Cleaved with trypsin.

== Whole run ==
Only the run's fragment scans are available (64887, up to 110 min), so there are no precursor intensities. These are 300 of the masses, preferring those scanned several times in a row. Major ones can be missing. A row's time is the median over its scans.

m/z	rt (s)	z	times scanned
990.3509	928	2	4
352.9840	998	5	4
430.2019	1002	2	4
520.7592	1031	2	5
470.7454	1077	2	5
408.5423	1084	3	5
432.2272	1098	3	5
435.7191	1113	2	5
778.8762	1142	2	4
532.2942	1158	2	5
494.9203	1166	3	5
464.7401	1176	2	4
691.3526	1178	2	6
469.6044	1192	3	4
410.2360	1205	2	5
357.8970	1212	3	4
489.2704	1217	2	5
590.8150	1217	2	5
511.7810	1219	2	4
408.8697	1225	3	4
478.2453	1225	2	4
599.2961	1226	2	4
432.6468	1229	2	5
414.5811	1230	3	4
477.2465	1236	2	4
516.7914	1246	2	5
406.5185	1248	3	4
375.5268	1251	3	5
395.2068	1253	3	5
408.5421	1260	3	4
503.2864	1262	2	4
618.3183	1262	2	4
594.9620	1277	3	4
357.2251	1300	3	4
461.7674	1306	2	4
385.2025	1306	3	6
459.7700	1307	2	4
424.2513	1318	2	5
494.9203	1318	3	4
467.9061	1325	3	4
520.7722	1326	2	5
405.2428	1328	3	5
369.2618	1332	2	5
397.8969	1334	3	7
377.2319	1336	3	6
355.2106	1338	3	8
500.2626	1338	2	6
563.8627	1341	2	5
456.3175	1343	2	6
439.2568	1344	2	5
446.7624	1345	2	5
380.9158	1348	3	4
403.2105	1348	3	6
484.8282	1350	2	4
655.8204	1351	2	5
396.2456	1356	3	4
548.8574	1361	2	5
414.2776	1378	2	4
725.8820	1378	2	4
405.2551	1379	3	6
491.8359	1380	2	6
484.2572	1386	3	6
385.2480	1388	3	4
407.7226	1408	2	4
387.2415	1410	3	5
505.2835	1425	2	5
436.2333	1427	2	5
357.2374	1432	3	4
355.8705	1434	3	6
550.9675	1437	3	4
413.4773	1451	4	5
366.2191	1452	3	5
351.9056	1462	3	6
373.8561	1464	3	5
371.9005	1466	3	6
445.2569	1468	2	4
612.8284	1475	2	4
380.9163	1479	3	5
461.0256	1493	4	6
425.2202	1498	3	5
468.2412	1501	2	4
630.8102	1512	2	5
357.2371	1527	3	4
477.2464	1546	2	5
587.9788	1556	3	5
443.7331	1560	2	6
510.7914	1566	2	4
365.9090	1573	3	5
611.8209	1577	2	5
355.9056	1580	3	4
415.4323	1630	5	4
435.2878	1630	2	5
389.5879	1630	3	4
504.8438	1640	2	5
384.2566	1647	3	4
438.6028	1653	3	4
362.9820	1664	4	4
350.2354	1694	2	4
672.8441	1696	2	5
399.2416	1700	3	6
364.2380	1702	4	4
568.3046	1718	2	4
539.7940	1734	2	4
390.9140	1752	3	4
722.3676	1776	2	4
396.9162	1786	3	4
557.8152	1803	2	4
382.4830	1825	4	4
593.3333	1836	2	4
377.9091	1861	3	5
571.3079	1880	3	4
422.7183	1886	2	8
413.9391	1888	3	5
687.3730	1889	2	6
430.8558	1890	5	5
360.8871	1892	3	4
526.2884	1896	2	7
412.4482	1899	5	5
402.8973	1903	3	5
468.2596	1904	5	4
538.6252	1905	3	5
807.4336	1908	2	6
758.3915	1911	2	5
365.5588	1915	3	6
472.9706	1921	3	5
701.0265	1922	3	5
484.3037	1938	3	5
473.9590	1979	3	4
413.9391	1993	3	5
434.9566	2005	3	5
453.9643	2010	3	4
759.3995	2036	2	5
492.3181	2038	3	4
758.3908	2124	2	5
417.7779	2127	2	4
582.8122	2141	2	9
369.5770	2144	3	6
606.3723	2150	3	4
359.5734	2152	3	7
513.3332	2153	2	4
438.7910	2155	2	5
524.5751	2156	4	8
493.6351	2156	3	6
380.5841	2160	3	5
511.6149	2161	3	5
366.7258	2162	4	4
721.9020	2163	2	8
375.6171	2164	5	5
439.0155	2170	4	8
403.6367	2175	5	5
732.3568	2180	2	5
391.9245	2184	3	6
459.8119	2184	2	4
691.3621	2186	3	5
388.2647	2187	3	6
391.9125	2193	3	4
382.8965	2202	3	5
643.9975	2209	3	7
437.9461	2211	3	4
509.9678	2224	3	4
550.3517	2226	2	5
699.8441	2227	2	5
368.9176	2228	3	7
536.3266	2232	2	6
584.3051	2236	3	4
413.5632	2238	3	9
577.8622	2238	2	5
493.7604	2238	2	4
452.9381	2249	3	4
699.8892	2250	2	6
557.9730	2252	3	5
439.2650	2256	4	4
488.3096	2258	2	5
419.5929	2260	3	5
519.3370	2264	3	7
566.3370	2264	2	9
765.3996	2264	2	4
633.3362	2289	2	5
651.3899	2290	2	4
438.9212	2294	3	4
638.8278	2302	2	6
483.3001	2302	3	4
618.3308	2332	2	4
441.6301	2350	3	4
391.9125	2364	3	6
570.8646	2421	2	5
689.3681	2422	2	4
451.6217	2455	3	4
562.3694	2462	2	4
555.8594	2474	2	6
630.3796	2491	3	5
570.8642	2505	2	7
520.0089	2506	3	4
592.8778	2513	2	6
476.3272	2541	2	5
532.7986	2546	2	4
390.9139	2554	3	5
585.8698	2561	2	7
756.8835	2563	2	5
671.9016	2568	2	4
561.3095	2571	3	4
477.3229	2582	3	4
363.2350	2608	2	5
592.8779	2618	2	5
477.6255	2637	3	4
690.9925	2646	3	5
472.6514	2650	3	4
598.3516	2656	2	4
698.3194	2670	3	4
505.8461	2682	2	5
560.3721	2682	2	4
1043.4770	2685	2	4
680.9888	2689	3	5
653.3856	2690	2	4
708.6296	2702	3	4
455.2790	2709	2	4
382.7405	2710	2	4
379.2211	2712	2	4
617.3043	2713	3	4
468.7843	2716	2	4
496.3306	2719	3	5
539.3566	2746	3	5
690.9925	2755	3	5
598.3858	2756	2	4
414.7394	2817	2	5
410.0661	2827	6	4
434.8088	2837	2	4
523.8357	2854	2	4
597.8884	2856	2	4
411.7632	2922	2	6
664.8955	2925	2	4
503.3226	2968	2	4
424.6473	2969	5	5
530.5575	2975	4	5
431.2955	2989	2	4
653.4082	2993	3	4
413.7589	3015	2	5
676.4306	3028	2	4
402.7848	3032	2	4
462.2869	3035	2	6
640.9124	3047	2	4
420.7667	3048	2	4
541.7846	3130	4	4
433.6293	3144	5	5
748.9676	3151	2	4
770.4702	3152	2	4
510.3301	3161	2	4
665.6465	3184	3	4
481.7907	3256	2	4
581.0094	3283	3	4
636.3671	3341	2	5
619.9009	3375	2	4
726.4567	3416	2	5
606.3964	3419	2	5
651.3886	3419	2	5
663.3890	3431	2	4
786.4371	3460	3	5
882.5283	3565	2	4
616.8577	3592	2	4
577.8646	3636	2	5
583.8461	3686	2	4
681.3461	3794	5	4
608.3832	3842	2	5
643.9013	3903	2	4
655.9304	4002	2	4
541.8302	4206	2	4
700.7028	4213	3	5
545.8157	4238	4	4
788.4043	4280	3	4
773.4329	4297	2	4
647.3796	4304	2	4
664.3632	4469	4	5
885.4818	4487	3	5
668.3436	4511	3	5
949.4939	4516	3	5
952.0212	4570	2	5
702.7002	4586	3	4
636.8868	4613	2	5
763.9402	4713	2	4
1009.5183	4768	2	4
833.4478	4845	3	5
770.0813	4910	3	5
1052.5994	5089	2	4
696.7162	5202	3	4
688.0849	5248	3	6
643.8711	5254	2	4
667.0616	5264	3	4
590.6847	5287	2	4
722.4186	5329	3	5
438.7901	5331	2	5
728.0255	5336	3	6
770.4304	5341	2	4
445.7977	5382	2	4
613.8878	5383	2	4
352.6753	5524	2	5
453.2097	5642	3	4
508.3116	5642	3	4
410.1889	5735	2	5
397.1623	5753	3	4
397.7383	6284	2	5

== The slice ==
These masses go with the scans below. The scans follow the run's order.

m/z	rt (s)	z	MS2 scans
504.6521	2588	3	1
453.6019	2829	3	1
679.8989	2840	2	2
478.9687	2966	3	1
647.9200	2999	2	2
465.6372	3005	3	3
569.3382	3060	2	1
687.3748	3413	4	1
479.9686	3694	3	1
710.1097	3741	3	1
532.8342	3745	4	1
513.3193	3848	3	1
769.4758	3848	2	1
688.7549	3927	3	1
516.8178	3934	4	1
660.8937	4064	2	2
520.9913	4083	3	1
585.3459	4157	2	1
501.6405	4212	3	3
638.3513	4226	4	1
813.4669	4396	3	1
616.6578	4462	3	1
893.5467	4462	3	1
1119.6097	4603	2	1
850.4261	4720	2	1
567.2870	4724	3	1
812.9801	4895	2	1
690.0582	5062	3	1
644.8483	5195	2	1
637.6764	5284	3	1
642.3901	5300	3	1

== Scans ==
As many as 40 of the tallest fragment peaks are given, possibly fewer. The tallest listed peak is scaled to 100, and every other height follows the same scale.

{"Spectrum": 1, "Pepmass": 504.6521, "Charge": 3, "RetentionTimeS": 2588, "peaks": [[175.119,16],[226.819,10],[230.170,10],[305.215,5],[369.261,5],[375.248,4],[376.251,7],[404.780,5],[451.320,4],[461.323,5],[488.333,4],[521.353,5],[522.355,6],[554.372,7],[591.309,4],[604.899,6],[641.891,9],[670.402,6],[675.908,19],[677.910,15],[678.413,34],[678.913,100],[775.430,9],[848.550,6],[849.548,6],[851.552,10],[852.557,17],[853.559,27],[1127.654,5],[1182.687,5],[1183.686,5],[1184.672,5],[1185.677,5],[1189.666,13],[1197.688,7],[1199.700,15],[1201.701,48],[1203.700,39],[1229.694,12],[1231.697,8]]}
Assignment: [TMTpro]-K[TMTpro]AISVTER
Estimated confidence: probable
Not ruled out: none close
Fragment annotation: y1 (175.119) | intact tag (305.215) | b1++ (369.261) | b2++ (404.780) | b3++ (461.323) | b5++ (554.372) | y5 (591.309) | b6++ (604.899) | y7 (775.430)

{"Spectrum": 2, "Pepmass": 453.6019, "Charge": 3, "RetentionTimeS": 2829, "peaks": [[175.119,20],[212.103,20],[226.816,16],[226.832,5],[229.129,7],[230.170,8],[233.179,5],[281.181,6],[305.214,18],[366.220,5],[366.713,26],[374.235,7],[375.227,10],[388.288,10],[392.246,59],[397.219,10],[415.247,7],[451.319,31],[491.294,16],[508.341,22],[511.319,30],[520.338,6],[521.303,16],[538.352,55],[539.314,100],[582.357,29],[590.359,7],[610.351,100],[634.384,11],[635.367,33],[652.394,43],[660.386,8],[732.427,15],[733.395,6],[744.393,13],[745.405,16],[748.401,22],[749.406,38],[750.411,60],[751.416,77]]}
Assignment: [TMTpro]-SFAPNSK[TMTpro]
Estimated confidence: confident
Not ruled out: none close
Fragment annotation: internal PN (212.103) | intact tag (305.214) | y4-H2O++ (366.220) | y4-NH3++ (366.713) | y4++ (375.227) | b1 (392.246) | y1 (451.319) | a2 (511.319) | y2-H2O (520.338) | b2-H2O (521.303) | y2 (538.352) | b2 (539.314) | a3 (582.357) | b3 (610.351) | y3-H2O (634.384) | y3-NH3 (635.367) | y3 (652.394) | y4-NH3 (732.427)

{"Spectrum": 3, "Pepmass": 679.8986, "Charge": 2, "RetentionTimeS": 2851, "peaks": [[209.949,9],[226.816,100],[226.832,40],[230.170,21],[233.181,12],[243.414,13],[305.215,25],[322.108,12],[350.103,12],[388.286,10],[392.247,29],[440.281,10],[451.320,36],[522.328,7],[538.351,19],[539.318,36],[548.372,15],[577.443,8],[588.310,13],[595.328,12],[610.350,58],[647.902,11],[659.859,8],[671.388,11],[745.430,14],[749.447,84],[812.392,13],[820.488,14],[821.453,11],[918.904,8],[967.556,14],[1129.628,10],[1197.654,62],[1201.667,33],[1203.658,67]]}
The same neutral mass as scan 2, in a different charge state and at about the same time. The peaks in common include scan 2's b1, b2, b3, y1 and y2.
Assignment: [TMTpro]-SFAPNSK[TMTpro]
Estimated confidence: confident
Not ruled out: none close
Fragment annotation: intact tag (305.215) | b1 (392.247) | y1 (451.320) | y2 (538.351) | b2 (539.318) | b3 (610.350) | precursor-NH3++ (671.388) | y4 (749.447) | y5 (820.488) | b5 (821.453) | y6 (967.556)

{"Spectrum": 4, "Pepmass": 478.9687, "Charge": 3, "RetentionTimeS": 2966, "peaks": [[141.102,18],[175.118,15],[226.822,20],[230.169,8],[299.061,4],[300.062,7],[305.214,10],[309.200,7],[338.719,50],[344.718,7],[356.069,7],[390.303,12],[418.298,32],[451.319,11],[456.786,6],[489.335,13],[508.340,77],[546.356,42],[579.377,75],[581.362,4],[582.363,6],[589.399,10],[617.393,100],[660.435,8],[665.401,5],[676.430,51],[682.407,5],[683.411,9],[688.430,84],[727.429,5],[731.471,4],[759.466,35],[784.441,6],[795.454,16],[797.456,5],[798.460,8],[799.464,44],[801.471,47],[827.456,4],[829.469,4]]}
Assignment: [TMTpro]-IAGAAAPAGK[TMTpro]
Estimated confidence: confident
Not ruled out: none close
Fragment annotation: intact tag (305.214) | y4++ (338.719) | a1 (390.303) | b1 (418.298) | y1 (451.319) | b2 (489.335) | y2 (508.340) | b3 (546.356) | y3 (579.377) | a4 (589.399) | b4 (617.393) | a5 (660.435) | y4 (676.430) | b5 (688.430) | a6 (731.471) | b6 (759.466) | y6-NH3 (801.471)

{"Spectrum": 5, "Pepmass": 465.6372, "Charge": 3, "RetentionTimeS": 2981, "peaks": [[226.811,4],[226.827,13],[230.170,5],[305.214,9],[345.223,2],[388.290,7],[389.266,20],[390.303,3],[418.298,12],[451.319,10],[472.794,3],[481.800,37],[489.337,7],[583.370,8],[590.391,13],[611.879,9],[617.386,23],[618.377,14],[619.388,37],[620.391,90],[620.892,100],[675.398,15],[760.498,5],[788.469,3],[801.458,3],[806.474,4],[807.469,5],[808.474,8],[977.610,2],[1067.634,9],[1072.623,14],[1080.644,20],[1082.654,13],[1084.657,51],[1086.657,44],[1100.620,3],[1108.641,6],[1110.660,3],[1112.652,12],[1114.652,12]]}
Assignment: [TMTpro]-LAEGIRK[TMTpro]
Estimated confidence: confident
Not ruled out: none close
Fragment annotation: intact tag (305.214) | y4++ (389.266) | a1 (390.303) | b1 (418.298) | y1 (451.319) | b6++ (472.794) | b2 (489.337) | b3 (618.377) | b4 (675.398) | y4-NH3 (760.498) | y6 (977.610)

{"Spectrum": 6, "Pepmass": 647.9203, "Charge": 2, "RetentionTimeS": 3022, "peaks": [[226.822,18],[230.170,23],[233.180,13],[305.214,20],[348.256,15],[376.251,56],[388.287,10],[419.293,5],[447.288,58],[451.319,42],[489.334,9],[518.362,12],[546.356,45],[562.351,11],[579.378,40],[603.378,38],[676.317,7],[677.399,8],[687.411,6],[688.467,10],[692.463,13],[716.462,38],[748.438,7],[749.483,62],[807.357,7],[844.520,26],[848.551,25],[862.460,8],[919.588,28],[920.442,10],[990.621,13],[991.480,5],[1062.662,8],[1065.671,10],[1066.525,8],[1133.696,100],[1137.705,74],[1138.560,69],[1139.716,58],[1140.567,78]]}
Assignment: [TMTpro]-AAVGIQK[TMTpro]
Estimated confidence: confident
Not ruled out: none close
Fragment annotation: intact tag (305.214) | a1 (348.256) | b1 (376.251) | a2 (419.293) | b2 (447.288) | y1 (451.319) | a3 (518.362) | b3 (546.356) | y2-NH3 (562.351) | y2 (579.378) | b4 (603.378) | a5 (688.467) | y3 (692.463) | b5 (716.462) | y4 (749.483) | b6 (844.520) | y5 (848.551) | y6 (919.588)

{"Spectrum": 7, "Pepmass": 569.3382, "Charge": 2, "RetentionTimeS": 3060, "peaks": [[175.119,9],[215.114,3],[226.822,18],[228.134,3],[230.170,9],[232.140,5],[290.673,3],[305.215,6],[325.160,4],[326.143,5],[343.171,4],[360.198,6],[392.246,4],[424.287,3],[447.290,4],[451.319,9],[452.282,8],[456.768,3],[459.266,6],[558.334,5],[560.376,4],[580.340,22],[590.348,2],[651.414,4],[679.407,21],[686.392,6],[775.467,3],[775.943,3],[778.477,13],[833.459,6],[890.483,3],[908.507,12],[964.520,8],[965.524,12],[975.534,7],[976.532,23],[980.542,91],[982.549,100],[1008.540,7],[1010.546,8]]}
Assignment: [TMTpro]-FQVVQGR
Estimated confidence: confident
Not ruled out: none close
Fragment annotation: y1 (175.119) | y2-NH3 (215.114) | y2 (232.140) | intact tag (305.215) | y3-NH3 (343.171) | y3 (360.198) | a1 (424.287) | b1 (452.282) | y4 (459.266) | y5 (558.334) | b2 (580.340) | a3 (651.414) | b3 (679.407) | y6 (686.392) | b4 (778.477)

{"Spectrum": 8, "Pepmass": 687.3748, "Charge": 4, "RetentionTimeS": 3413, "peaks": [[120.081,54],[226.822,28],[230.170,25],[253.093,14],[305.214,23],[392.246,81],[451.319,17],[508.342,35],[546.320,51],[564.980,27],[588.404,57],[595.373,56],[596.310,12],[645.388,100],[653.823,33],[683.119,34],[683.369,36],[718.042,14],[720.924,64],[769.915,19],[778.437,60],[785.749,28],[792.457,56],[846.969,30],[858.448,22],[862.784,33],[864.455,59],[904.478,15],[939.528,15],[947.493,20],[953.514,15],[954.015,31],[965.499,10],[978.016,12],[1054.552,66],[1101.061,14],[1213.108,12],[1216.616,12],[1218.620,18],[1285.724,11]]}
Assignment: [TMTpro]-SPGVFFDHDGGK[TMTpro]NNASGK[TMTpro]
Estimated confidence: confident
Not ruled out: none close
Fragment annotation: F immonium (120.081) | internal DH (253.093) | intact tag (305.214) | b1 (392.246) | y1 (451.319) | y2 (508.342) | b3 (546.320) | y11+++ (564.980) | y3 (595.373) | b8++ (596.310) | b4 (645.388) | b9++ (653.823) | precursor-NH3++++ (683.119) | precursor-NH3++++ iso1 (683.369) | b15+++ (718.042) | y9++ (720.924) | y10++ (778.437) | y17+++ (785.749) | b5 (792.457) | y11++ (846.969) | y12++ (904.478) | b6 (939.528) | y13++ (978.016) | b7 (1054.552)

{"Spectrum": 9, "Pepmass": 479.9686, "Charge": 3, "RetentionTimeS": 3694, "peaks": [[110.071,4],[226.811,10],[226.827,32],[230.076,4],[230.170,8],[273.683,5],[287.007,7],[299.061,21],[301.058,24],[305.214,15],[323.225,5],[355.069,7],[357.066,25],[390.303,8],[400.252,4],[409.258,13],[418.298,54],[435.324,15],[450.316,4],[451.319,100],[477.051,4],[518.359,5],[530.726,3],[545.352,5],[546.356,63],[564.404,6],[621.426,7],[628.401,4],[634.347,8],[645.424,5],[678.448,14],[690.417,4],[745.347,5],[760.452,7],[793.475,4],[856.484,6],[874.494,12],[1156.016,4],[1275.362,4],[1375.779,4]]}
Assignment: [TMTpro]-LQVDGGLK[TMTpro]
Estimated confidence: confident
Not ruled out: none close
Fragment annotation: internal DGG (230.076) | intact tag (305.214) | a1 (390.303) | b1 (418.298) | y1 (451.319) | a2 (518.359) | b2 (546.356) | y2 (564.404) | y3 (621.426) | b3-NH3 (628.401) | b3 (645.424) | y4 (678.448) | b4 (760.452) | y5 (793.475) | b6-H2O (856.484) | b6 (874.494)

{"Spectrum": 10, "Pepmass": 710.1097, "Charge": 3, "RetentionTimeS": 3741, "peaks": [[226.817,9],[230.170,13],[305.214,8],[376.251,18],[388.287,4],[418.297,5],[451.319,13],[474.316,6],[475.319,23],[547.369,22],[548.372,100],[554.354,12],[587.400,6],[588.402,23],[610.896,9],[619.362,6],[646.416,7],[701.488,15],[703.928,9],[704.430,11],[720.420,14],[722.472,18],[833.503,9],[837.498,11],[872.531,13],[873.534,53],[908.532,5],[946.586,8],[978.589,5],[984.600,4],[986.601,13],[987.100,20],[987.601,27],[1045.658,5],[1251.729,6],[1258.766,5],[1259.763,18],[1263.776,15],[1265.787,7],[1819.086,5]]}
Assignment: [TMTpro]-LK[TMTpro]QELAN[Deamidated]GTLK[TMTpro]
Estimated confidence: confident
Not ruled out: none close
Fragment annotation: intact tag (305.214) | b1 (418.297) | y1 (451.319) | b4++ (554.354) | b5++ (610.896) | b6++ (646.416) | b7++ (703.928) | precursor-NH3+++ (704.430) | y4 (722.472) | y5 (837.498) | y6 (908.532)

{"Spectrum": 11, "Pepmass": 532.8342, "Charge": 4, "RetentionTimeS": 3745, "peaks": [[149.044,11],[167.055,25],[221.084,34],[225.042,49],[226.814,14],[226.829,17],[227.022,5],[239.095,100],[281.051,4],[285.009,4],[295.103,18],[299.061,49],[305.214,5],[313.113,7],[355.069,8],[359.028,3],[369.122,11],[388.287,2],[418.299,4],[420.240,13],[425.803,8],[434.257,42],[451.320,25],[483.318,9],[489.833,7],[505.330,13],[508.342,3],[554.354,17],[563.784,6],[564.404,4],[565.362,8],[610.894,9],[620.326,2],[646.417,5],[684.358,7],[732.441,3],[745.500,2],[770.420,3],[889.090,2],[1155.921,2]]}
The same neutral mass as scan 10, in a different charge state and at about the same time. Shared peaks include scan 10's b1, b4++, b5++, b6++ and y1.
Assignment: [TMTpro]-LK[TMTpro]QELAN[Deamidated]GTLK[TMTpro]
Estimated confidence: probable
Not ruled out: none close
Fragment annotation: intact tag (305.214) | b1 (418.299) | b2++ (425.803) | y1 (451.320) | b3++ (489.833) | b4++ (554.354) | y2 (564.404) | b5++ (610.894) | b6++ (646.417) | b8++ (732.441)

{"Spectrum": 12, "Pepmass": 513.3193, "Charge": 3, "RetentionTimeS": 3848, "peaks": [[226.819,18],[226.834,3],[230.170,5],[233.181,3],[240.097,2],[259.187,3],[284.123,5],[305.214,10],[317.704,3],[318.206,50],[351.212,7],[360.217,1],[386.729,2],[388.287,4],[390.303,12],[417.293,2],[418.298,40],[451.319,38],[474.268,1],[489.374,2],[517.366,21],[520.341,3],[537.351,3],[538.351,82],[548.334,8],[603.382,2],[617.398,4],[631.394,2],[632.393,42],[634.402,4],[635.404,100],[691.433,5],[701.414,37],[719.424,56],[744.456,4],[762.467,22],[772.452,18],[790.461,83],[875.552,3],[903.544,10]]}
Assignment: [TMTpro]-IVDSALPSK[TMTpro]
Estimated confidence: confident
Not ruled out: none close
Fragment annotation: intact tag (305.214) | y3++ (318.206) | a1 (390.303) | b1 (418.298) | y1 (451.319) | a2 (489.374) | b2 (517.366) | y2-H2O (520.341) | y2 (538.351) | y3-H2O (617.398) | b3 (632.393) | y3 (635.404) | a4 (691.433) | b4-H2O (701.414) | b4 (719.424) | a5 (762.467) | b5-H2O (772.452) | b5 (790.461) | a6 (875.552) | b6 (903.544)

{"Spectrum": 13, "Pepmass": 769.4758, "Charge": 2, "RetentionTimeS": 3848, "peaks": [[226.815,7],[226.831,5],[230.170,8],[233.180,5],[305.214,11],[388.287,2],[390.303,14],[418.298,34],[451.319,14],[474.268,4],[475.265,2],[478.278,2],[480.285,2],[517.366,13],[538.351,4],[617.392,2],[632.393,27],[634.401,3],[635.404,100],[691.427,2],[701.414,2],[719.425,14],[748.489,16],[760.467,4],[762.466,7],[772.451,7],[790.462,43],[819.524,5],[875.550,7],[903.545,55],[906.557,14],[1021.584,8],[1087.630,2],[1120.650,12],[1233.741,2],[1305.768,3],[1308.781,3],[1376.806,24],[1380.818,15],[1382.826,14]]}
Same neutral mass as scan 12, at another charge and at about the same time. Recurring here: that scan's b2, b3, b4, b5, b6, y1, y2 and y3.
Assignment: [TMTpro]-IVDSALPSK[TMTpro]
Estimated confidence: confident
Not ruled out: none close
Fragment annotation: intact tag (305.214) | a1 (390.303) | b1 (418.298) | y1 (451.319) | b2 (517.366) | y2 (538.351) | y3-H2O (617.392) | b3 (632.393) | y3 (635.404) | a4 (691.427) | b4-H2O (701.414) | b4 (719.425) | y4 (748.489) | precursor-H2O++ (760.467) | a5 (762.466) | b5-H2O (772.451) | b5 (790.462) | y5 (819.524) | a6 (875.550) | b6 (903.545) | y6 (906.557) | y7 (1021.584) | b8 (1087.630) | y8 (1120.650)

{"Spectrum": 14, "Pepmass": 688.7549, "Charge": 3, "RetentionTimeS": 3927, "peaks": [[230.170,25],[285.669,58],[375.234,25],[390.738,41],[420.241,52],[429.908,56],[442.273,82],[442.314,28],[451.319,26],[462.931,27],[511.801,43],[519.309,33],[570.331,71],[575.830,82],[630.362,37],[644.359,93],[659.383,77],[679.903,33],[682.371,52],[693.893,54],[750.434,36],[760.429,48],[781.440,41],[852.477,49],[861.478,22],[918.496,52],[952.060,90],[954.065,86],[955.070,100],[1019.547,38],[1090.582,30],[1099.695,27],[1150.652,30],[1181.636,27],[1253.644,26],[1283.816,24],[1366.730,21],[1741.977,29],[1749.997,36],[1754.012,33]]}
Assignment: [TMTpro]-DVYVAITDK[TMTpro]K[TMTpro]
Estimated confidence: confident
Not ruled out: none close
Fragment annotation: b1 (420.241) | y2++ (442.314) | y1 (451.319) | b2 (519.309) | b3 (682.371) | b4 (781.440) | b5 (852.477) | y4 (1099.695) | b8 (1181.636) | y6 (1283.816)
Looks chimeric with: [TMTpro]-HQPLLEQHVLYATGTTGNLISR (4+), giving y3 (375.234) | b2 (570.331) | y6 (659.383) | y7 (760.429) | y8 (861.478) | y9 (918.496) | y10 (1019.547) | y11 (1090.582) | b7 (1150.652) | y12 (1253.644) | y13 (1366.730)

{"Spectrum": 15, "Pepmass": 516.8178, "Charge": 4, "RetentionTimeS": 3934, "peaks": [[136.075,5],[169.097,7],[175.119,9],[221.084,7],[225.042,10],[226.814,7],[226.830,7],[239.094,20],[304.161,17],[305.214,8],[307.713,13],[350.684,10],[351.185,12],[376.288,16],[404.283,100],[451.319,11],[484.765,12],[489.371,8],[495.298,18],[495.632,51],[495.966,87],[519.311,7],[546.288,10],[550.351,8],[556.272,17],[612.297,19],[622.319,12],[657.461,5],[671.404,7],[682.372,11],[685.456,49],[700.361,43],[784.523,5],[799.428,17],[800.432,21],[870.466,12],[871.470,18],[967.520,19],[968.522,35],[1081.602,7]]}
The same neutral mass as scan 14, in a different charge state and at about the same time. Shared peaks include that scan's b2, b3 and y1.
Assignment: [TMTpro]-DVYVAITDK[TMTpro]K[TMTpro]
Estimated confidence: probable
Not ruled out: none close
Fragment annotation: Y immonium (136.075) | intact tag (305.214) | y1 (451.319) | b2 (519.311) | y4++ (550.351) | b3 (682.372)

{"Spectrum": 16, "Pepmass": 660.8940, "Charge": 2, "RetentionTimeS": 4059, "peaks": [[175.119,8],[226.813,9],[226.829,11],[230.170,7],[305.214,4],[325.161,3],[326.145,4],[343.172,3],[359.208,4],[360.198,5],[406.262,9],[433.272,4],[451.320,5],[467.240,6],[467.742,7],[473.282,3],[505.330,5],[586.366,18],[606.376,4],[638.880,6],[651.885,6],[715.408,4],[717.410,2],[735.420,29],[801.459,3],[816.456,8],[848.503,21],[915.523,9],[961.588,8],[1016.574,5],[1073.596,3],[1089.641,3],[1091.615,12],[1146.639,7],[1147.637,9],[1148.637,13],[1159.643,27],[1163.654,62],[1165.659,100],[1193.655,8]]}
Assignment: [TMTpro]-TVTELLQGR
Estimated confidence: confident
Not ruled out: none close
Fragment annotation: y1 (175.119) | intact tag (305.214) | y3-NH3 (343.172) | y3 (360.198) | b1 (406.262) | y4 (473.282) | b2 (505.330) | y5 (586.366) | b3 (606.376) | precursor-H2O++ (651.885) | y6 (715.408) | b4-H2O (717.410) | b4 (735.420) | y7 (816.456) | b5 (848.503) | y8 (915.523) | b6 (961.588) | b7 (1089.641)

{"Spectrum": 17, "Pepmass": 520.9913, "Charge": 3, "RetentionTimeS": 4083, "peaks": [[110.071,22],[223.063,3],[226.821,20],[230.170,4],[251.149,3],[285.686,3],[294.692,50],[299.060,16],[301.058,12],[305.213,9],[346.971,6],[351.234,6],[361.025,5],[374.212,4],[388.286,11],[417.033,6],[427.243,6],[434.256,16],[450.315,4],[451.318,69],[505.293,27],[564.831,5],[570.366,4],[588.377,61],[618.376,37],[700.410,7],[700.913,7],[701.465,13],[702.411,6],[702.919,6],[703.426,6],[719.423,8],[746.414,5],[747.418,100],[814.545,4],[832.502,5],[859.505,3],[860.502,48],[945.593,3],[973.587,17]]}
Assignment: [TMTpro]-EALELLHK[TMTpro]
Estimated confidence: confident
Not ruled out: none close
Fragment annotation: H immonium (110.071) | internal LH (251.149) | y2++ (294.692) | intact tag (305.213) | y3++ (351.234) | b1 (434.256) | y1 (451.318) | b2 (505.293) | y2-H2O (570.366) | y2 (588.377) | b3 (618.376) | y3 (701.465) | a4 (719.423) | b4 (747.418) | y4 (814.545) | a5 (832.502) | b5 (860.502) | a6 (945.593) | b6 (973.587)

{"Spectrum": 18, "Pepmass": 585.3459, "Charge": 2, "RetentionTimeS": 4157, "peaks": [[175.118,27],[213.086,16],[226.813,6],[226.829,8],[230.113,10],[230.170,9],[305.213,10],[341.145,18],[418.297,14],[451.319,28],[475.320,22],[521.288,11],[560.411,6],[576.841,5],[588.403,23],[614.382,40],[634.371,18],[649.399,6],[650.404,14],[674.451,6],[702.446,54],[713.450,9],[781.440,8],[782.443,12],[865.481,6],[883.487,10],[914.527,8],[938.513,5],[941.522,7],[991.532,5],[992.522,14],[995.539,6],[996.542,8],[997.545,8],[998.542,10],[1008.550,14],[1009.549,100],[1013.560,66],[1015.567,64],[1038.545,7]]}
Assignment: [TMTpro]-SELFTLR
Estimated confidence: probable
Not ruled out: none close
Fragment annotation: y1 (175.118) | intact tag (305.213) | b2 (521.288) | b3 (634.371) | y5 (649.399) | b4 (781.440)

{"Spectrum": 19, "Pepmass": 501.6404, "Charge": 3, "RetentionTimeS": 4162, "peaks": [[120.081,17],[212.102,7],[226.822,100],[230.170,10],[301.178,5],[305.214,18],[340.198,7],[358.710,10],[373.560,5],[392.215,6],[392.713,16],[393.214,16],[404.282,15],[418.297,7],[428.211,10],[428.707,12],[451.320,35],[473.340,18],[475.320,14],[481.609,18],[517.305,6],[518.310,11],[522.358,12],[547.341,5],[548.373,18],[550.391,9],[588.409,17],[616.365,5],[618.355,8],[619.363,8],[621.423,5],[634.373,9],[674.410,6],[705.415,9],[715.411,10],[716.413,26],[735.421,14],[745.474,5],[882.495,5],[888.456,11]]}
Assignment: [TMTpro]-LESTFAVK[TMTpro]
Estimated confidence: confident
Not ruled out: none close
Fragment annotation: F immonium (120.081) | intact tag (305.214) | b1 (418.297) | y1 (451.320) | b2 (547.341) | y2 (550.391) | b3-H2O (616.365) | y3 (621.423) | b3 (634.373) | b4 (735.421) | b5 (882.495)

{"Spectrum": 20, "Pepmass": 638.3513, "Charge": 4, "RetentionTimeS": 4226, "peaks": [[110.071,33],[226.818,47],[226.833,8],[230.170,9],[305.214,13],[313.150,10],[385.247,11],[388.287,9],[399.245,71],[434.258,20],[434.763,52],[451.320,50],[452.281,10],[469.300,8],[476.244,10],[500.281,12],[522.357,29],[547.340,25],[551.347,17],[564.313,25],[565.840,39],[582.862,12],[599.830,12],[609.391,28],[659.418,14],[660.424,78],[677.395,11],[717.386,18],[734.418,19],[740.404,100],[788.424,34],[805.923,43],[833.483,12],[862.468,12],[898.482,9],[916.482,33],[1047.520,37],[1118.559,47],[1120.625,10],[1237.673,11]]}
Assignment: [TMTpro]-ETYK[TMTpro]YADMLAM[Oxidation]SAK[TMTpro]
Estimated confidence: confident
Not ruled out: none close
Fragment annotation: intact tag (305.214) | b1 (434.258) | y1 (451.320) | y2 (522.357) | b4++ (565.840) | y3 (609.391) | b7++ (740.404) | b8++ (805.923) | b9++ (862.468)
Looks chimeric with: [TMTpro]-EILHAMQAQITAER (3+), giving y4 (476.244) | b2 (547.340) | b3 (660.424) | y6 (717.386) | y7 (788.424) | y8 (916.482) | y10 (1118.559)

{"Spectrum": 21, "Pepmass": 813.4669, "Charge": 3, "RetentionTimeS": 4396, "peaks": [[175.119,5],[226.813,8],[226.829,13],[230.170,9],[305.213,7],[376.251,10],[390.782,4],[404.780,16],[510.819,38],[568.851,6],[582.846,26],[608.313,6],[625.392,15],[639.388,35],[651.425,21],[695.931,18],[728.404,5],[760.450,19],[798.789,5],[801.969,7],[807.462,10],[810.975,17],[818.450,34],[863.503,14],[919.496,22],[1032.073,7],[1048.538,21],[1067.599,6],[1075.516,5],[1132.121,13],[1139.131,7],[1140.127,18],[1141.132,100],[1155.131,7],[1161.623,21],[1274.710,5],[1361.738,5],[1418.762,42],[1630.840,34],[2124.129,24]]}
Assignment: [TMTpro]-AK[TMTpro]PDGSIIETPITANFR
Estimated confidence: confident
Not ruled out: none close
Fragment annotation: y1 (175.119) | intact tag (305.213) | b1 (376.251) | b2++ (404.780) | b4++ (510.819) | b6++ (582.846) | y5 (608.313) | b7++ (639.388) | b8++ (695.931) | b9++ (760.450) | b10-H2O++ (801.969) | precursor-H2O+++ (807.462) | b10++ (810.975) | y7 (818.450) | y8 (919.496) | y16++ (1032.073) | y9 (1048.538) | y10 (1161.623) | y11 (1274.710) | y12 (1361.738) | y13 (1418.762) | y15 (1630.840)

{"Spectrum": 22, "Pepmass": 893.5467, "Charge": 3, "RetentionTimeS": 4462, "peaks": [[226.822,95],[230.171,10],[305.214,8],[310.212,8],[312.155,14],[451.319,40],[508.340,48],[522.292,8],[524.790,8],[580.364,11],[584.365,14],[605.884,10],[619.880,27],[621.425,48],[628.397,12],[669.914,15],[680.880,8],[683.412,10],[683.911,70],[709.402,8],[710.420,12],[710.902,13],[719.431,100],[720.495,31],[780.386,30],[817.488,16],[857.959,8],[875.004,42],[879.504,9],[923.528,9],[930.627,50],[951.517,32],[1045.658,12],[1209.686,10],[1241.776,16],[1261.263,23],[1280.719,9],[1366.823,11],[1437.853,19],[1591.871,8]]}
Assignment: [TMTpro]-SK[TMTpro]Q[Deamidated]LTAQAPVDPIVLGK[TMTpro]
Estimated confidence: probable
Not ruled out: none close
Fragment annotation: intact tag (305.214) | internal PIV (310.212) | internal PVD (312.155) | y1 (451.319) | y2 (508.340) | internal PVDPI (522.292) | b5++ (584.365) | b6++ (619.880) | y3 (621.425) | b7++ (683.911) | b8-H2O++ (710.420) | b8++ (719.431) | y4 (720.495) | b10++ (817.488) | b11++ (875.004) | b12++ (923.528) | y6 (930.627) | y7 (1045.658) | y9 (1241.776) | b7 (1366.823) | b8 (1437.853)

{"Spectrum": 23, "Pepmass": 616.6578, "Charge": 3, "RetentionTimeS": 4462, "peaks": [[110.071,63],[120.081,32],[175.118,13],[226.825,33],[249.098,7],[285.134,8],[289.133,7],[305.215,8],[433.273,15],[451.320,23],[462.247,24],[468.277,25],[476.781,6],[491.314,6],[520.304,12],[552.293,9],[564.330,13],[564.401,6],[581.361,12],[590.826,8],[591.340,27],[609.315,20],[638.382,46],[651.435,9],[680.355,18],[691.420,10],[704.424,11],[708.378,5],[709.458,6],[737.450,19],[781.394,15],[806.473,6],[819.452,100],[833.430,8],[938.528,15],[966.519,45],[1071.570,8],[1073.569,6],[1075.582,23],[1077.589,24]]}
Assignment: [TMTpro]-YIGVSNETAFGVMR
Estimated confidence: confident
Not ruled out: none close
Fragment annotation: F immonium (120.081) | y1 (175.118) | y2-NH3 (289.133) | intact tag (305.215) | y4 (462.247) | b1 (468.277) | b2 (581.361) | y5 (609.315) | b3 (638.382) | y6 (680.355) | a4 (709.458) | b4 (737.450) | y7 (781.394) | b5-H2O (806.473) | b6 (938.528)

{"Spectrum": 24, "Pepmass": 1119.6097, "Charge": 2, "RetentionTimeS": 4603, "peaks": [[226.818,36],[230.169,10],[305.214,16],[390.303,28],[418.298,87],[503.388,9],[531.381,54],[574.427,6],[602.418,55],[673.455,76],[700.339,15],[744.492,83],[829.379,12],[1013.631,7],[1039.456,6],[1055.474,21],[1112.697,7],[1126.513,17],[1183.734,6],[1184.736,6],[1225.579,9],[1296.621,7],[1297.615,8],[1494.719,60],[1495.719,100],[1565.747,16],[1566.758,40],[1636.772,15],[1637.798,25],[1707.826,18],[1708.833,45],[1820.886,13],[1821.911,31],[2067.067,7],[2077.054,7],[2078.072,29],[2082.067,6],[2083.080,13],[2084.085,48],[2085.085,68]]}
Assignment: [TMTpro]-LIAAAPTAVAPEESGFYAR
Estimated confidence: confident
Not ruled out: none close
Fragment annotation: intact tag (305.214) | a1 (390.303) | b1 (418.298) | a2 (503.388) | b2 (531.381) | a3 (574.427) | b3 (602.418) | b4 (673.455) | y6 (700.339) | b5 (744.492) | y7 (829.379) | b8 (1013.631) | y9 (1055.474) | b9 (1112.697) | y10 (1126.513) | b10 (1183.734) | b10 iso1 (1184.736) | y11 (1225.579) | y12 (1296.621) | y12 iso1 (1297.615) | y14 (1494.719) | y14 iso1 (1495.719) | y15 (1565.747) | y17 (1707.826)

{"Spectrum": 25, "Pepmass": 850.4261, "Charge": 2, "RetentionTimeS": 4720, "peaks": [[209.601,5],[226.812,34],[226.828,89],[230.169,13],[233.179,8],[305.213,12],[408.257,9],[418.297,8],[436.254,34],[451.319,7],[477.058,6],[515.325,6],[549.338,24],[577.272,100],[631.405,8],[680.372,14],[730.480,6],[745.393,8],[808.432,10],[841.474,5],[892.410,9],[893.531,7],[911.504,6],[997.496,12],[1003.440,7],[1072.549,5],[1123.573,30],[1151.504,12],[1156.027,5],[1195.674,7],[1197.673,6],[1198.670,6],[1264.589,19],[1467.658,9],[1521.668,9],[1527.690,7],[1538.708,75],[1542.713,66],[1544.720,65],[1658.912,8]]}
Assignment: [TMTpro]-MIMQSIDWSER
Estimated confidence: confident
Not ruled out: none close
Fragment annotation: intact tag (305.213) | a1 (408.257) | b1 (436.254) | b2 (549.338) | y4 (577.272) | b3 (680.372) | b4 (808.432) | y7 (892.410) | y8-NH3 (1003.440) | b7 (1123.573) | y9 (1151.504) | y10 (1264.589)

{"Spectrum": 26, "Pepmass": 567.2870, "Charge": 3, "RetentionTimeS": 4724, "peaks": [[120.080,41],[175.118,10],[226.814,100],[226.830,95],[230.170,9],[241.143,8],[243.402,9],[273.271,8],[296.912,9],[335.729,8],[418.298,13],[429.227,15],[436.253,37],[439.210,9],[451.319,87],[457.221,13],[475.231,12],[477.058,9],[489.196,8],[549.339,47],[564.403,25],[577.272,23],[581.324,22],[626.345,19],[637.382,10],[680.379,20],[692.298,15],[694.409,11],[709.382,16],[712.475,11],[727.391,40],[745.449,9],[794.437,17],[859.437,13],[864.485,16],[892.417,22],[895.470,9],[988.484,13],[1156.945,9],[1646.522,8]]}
The same neutral mass as scan 25, in a different charge state and at about the same time. Shared peaks include that scan's b1, b2, b3, y4 and y7.
Assignment: [TMTpro]-MIMQSIDWSER
Estimated confidence: confident
Not ruled out: none close
Fragment annotation: y1 (175.118) | b1 (436.253) | b2 (549.339) | y4 (577.272) | b3 (680.379) | y5 (692.298) | y7 (892.417) | b5 (895.470)

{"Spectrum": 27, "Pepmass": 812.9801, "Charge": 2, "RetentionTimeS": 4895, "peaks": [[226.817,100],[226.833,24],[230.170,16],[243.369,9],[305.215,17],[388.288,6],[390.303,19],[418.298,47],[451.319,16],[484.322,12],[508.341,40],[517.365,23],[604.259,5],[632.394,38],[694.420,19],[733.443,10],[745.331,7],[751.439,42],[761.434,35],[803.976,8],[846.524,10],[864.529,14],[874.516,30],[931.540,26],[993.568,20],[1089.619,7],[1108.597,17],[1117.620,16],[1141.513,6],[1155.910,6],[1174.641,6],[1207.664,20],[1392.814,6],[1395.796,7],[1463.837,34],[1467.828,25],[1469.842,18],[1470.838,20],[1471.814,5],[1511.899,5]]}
Assignment: [TMTpro]-IVDELGWGK[TMTpro]
Estimated confidence: confident
Not ruled out: none close
Fragment annotation: intact tag (305.215) | a1 (390.303) | b1 (418.298) | y1 (451.319) | y2 (508.341) | b2 (517.365) | b3 (632.394) | y3 (694.420) | a4 (733.443) | y4 (751.439) | b4 (761.434) | precursor-H2O++ (803.976) | a5 (846.524) | y5 (864.529) | b5 (874.516) | b6 (931.540) | y6 (993.568) | a7 (1089.619) | y7 (1108.597) | b7 (1117.620) | b8 (1174.641) | y8 (1207.664)

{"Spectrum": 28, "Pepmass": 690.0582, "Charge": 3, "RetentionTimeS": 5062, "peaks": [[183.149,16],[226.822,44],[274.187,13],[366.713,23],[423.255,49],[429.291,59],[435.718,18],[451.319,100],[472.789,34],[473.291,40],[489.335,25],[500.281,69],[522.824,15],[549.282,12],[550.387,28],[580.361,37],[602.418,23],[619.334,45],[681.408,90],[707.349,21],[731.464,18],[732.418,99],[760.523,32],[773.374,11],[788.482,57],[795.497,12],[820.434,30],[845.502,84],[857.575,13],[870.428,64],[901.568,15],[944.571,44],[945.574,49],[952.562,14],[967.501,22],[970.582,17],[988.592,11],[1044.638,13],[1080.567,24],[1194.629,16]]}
Assignment: [TMTpro]-ALLEGLSPLPSADPEVR
Estimated confidence: confident
Not ruled out: none close
Fragment annotation: y2 (274.187) | y8++ (435.718) | b2 (489.335) | y4 (500.281) | b3 (602.418) | b4 (731.464) | y7 (773.374) | b5 (788.482) | y8 (870.428) | b6 (901.568) | b7-H2O (970.582) | b7 (988.592) | y10 (1080.567)
Looks chimeric with: [TMTpro]-QADLLVVAGTITEK[TMTpro] (3+), giving y1 (451.319) | y2 (580.361) | b3 (619.334) | y3 (681.408) | b4 (732.418) | b5 (845.502) | b6 (944.571) | y6 (952.562)

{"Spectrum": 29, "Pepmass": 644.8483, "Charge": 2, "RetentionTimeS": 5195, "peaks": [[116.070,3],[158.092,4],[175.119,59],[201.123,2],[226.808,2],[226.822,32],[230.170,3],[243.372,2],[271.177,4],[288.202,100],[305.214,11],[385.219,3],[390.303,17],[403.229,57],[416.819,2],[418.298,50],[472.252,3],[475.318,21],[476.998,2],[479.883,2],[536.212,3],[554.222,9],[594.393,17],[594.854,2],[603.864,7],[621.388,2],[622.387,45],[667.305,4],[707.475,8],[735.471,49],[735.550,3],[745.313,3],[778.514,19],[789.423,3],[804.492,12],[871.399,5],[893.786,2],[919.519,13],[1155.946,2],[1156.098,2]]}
Assignment: no reliable match

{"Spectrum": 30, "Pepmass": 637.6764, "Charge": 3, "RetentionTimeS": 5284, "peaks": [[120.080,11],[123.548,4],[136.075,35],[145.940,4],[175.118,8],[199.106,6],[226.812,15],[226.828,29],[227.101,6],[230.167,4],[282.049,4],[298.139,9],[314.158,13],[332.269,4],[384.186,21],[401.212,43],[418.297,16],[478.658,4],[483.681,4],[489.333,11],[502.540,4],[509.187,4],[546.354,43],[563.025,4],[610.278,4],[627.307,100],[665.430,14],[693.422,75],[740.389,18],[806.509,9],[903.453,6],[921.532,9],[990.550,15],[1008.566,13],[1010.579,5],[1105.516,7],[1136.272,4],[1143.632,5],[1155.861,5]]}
Assignment: [TMTpro]-LAGFLDSYIPEPER
Estimated confidence: confident
Not ruled out: none close
Fragment annotation: F immonium (120.080) | Y immonium (136.075) | y1 (175.118) | internal PE-CO (199.106) | internal PE (227.101) | y5++ (314.158) | y3-NH3 (384.186) | y3 (401.212) | b1 (418.297) | b2 (489.333) | b3 (546.354) | y5-NH3 (610.278) | y5 (627.307) | a4 (665.430) | b4 (693.422) | y6 (740.389) | b5 (806.509) | y7 (903.453) | b6 (921.532) | b7-H2O (990.550) | b7 (1008.566) | y9 (1105.516)

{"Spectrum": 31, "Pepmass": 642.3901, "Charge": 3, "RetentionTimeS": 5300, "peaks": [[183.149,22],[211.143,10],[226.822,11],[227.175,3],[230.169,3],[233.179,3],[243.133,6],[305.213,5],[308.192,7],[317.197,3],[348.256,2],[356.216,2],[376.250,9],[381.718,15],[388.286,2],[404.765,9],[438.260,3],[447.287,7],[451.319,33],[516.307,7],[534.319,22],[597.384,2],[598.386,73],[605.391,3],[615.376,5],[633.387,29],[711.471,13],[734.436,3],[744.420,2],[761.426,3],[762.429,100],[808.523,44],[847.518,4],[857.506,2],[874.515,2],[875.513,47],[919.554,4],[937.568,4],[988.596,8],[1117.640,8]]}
Assignment: [TMTpro]-AASVELLEPIFK[TMTpro]
Estimated confidence: confident
Not ruled out: none close
Fragment annotation: internal PI-CO (183.149) | internal PI (211.143) | internal LL (227.175) | internal EL (243.133) | intact tag (305.213) | a1 (348.256) | internal ELL (356.216) | b1 (376.250) | y4++ (404.765) | b2 (447.287) | y1 (451.319) | b3-H2O (516.307) | b3 (534.319) | y2 (598.386) | a4 (605.391) | b4-H2O (615.376) | b4 (633.387) | y3 (711.471) | a5 (734.436) | b5-H2O (744.420) | b5 (762.429) | y4 (808.523) | a6 (847.518) | b6-H2O (857.506) | b6 (875.513) | y5-H2O (919.554) | y5 (937.568) | b7 (988.596) | b8 (1117.640)

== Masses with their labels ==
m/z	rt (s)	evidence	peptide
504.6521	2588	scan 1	[TMTpro]-K[TMTpro]AISVTER
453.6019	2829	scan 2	[TMTpro]-SFAPNSK[TMTpro]
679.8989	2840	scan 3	[TMTpro]-SFAPNSK[TMTpro]
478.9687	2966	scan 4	[TMTpro]-IAGAAAPAGK[TMTpro]
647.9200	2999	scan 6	[TMTpro]-AAVGIQK[TMTpro]
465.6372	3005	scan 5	[TMTpro]-LAEGIRK[TMTpro]
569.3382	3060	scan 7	[TMTpro]-FQVVQGR
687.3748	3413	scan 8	[TMTpro]-SPGVFFDHDGGK[TMTpro]NNASGK[TMTpro]
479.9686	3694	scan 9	[TMTpro]-LQVDGGLK[TMTpro]
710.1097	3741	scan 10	[TMTpro]-LK[TMTpro]QELAN[Deamidated]GTLK[TMTpro]
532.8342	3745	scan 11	[TMTpro]-LK[TMTpro]QELAN[Deamidated]GTLK[TMTpro]
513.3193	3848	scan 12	[TMTpro]-IVDSALPSK[TMTpro]
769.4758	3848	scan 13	[TMTpro]-IVDSALPSK[TMTpro]
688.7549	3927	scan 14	[TMTpro]-DVYVAITDK[TMTpro]K[TMTpro]
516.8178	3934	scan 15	[TMTpro]-DVYVAITDK[TMTpro]K[TMTpro]
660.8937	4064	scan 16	[TMTpro]-TVTELLQGR
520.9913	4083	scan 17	[TMTpro]-EALELLHK[TMTpro]
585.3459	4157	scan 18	[TMTpro]-SELFTLR
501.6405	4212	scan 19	[TMTpro]-LESTFAVK[TMTpro]
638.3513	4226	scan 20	[TMTpro]-ETYK[TMTpro]YADMLAM[Oxidation]SAK[TMTpro]
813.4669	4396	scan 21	[TMTpro]-AK[TMTpro]PDGSIIETPITANFR
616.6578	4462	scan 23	[TMTpro]-YIGVSNETAFGVMR
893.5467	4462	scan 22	[TMTpro]-SK[TMTpro]Q[Deamidated]LTAQAPVDPIVLGK[TMTpro]
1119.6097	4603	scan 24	[TMTpro]-LIAAAPTAVAPEESGFYAR
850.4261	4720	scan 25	[TMTpro]-MIMQSIDWSER
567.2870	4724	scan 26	[TMTpro]-MIMQSIDWSER
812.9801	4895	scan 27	[TMTpro]-IVDELGWGK[TMTpro]
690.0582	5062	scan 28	[TMTpro]-ALLEGLSPLPSADPEVR
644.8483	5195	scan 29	unlabelled
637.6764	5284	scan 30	[TMTpro]-LAGFLDSYIPEPER
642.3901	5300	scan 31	[TMTpro]-AASVELLEPIFK[TMTpro]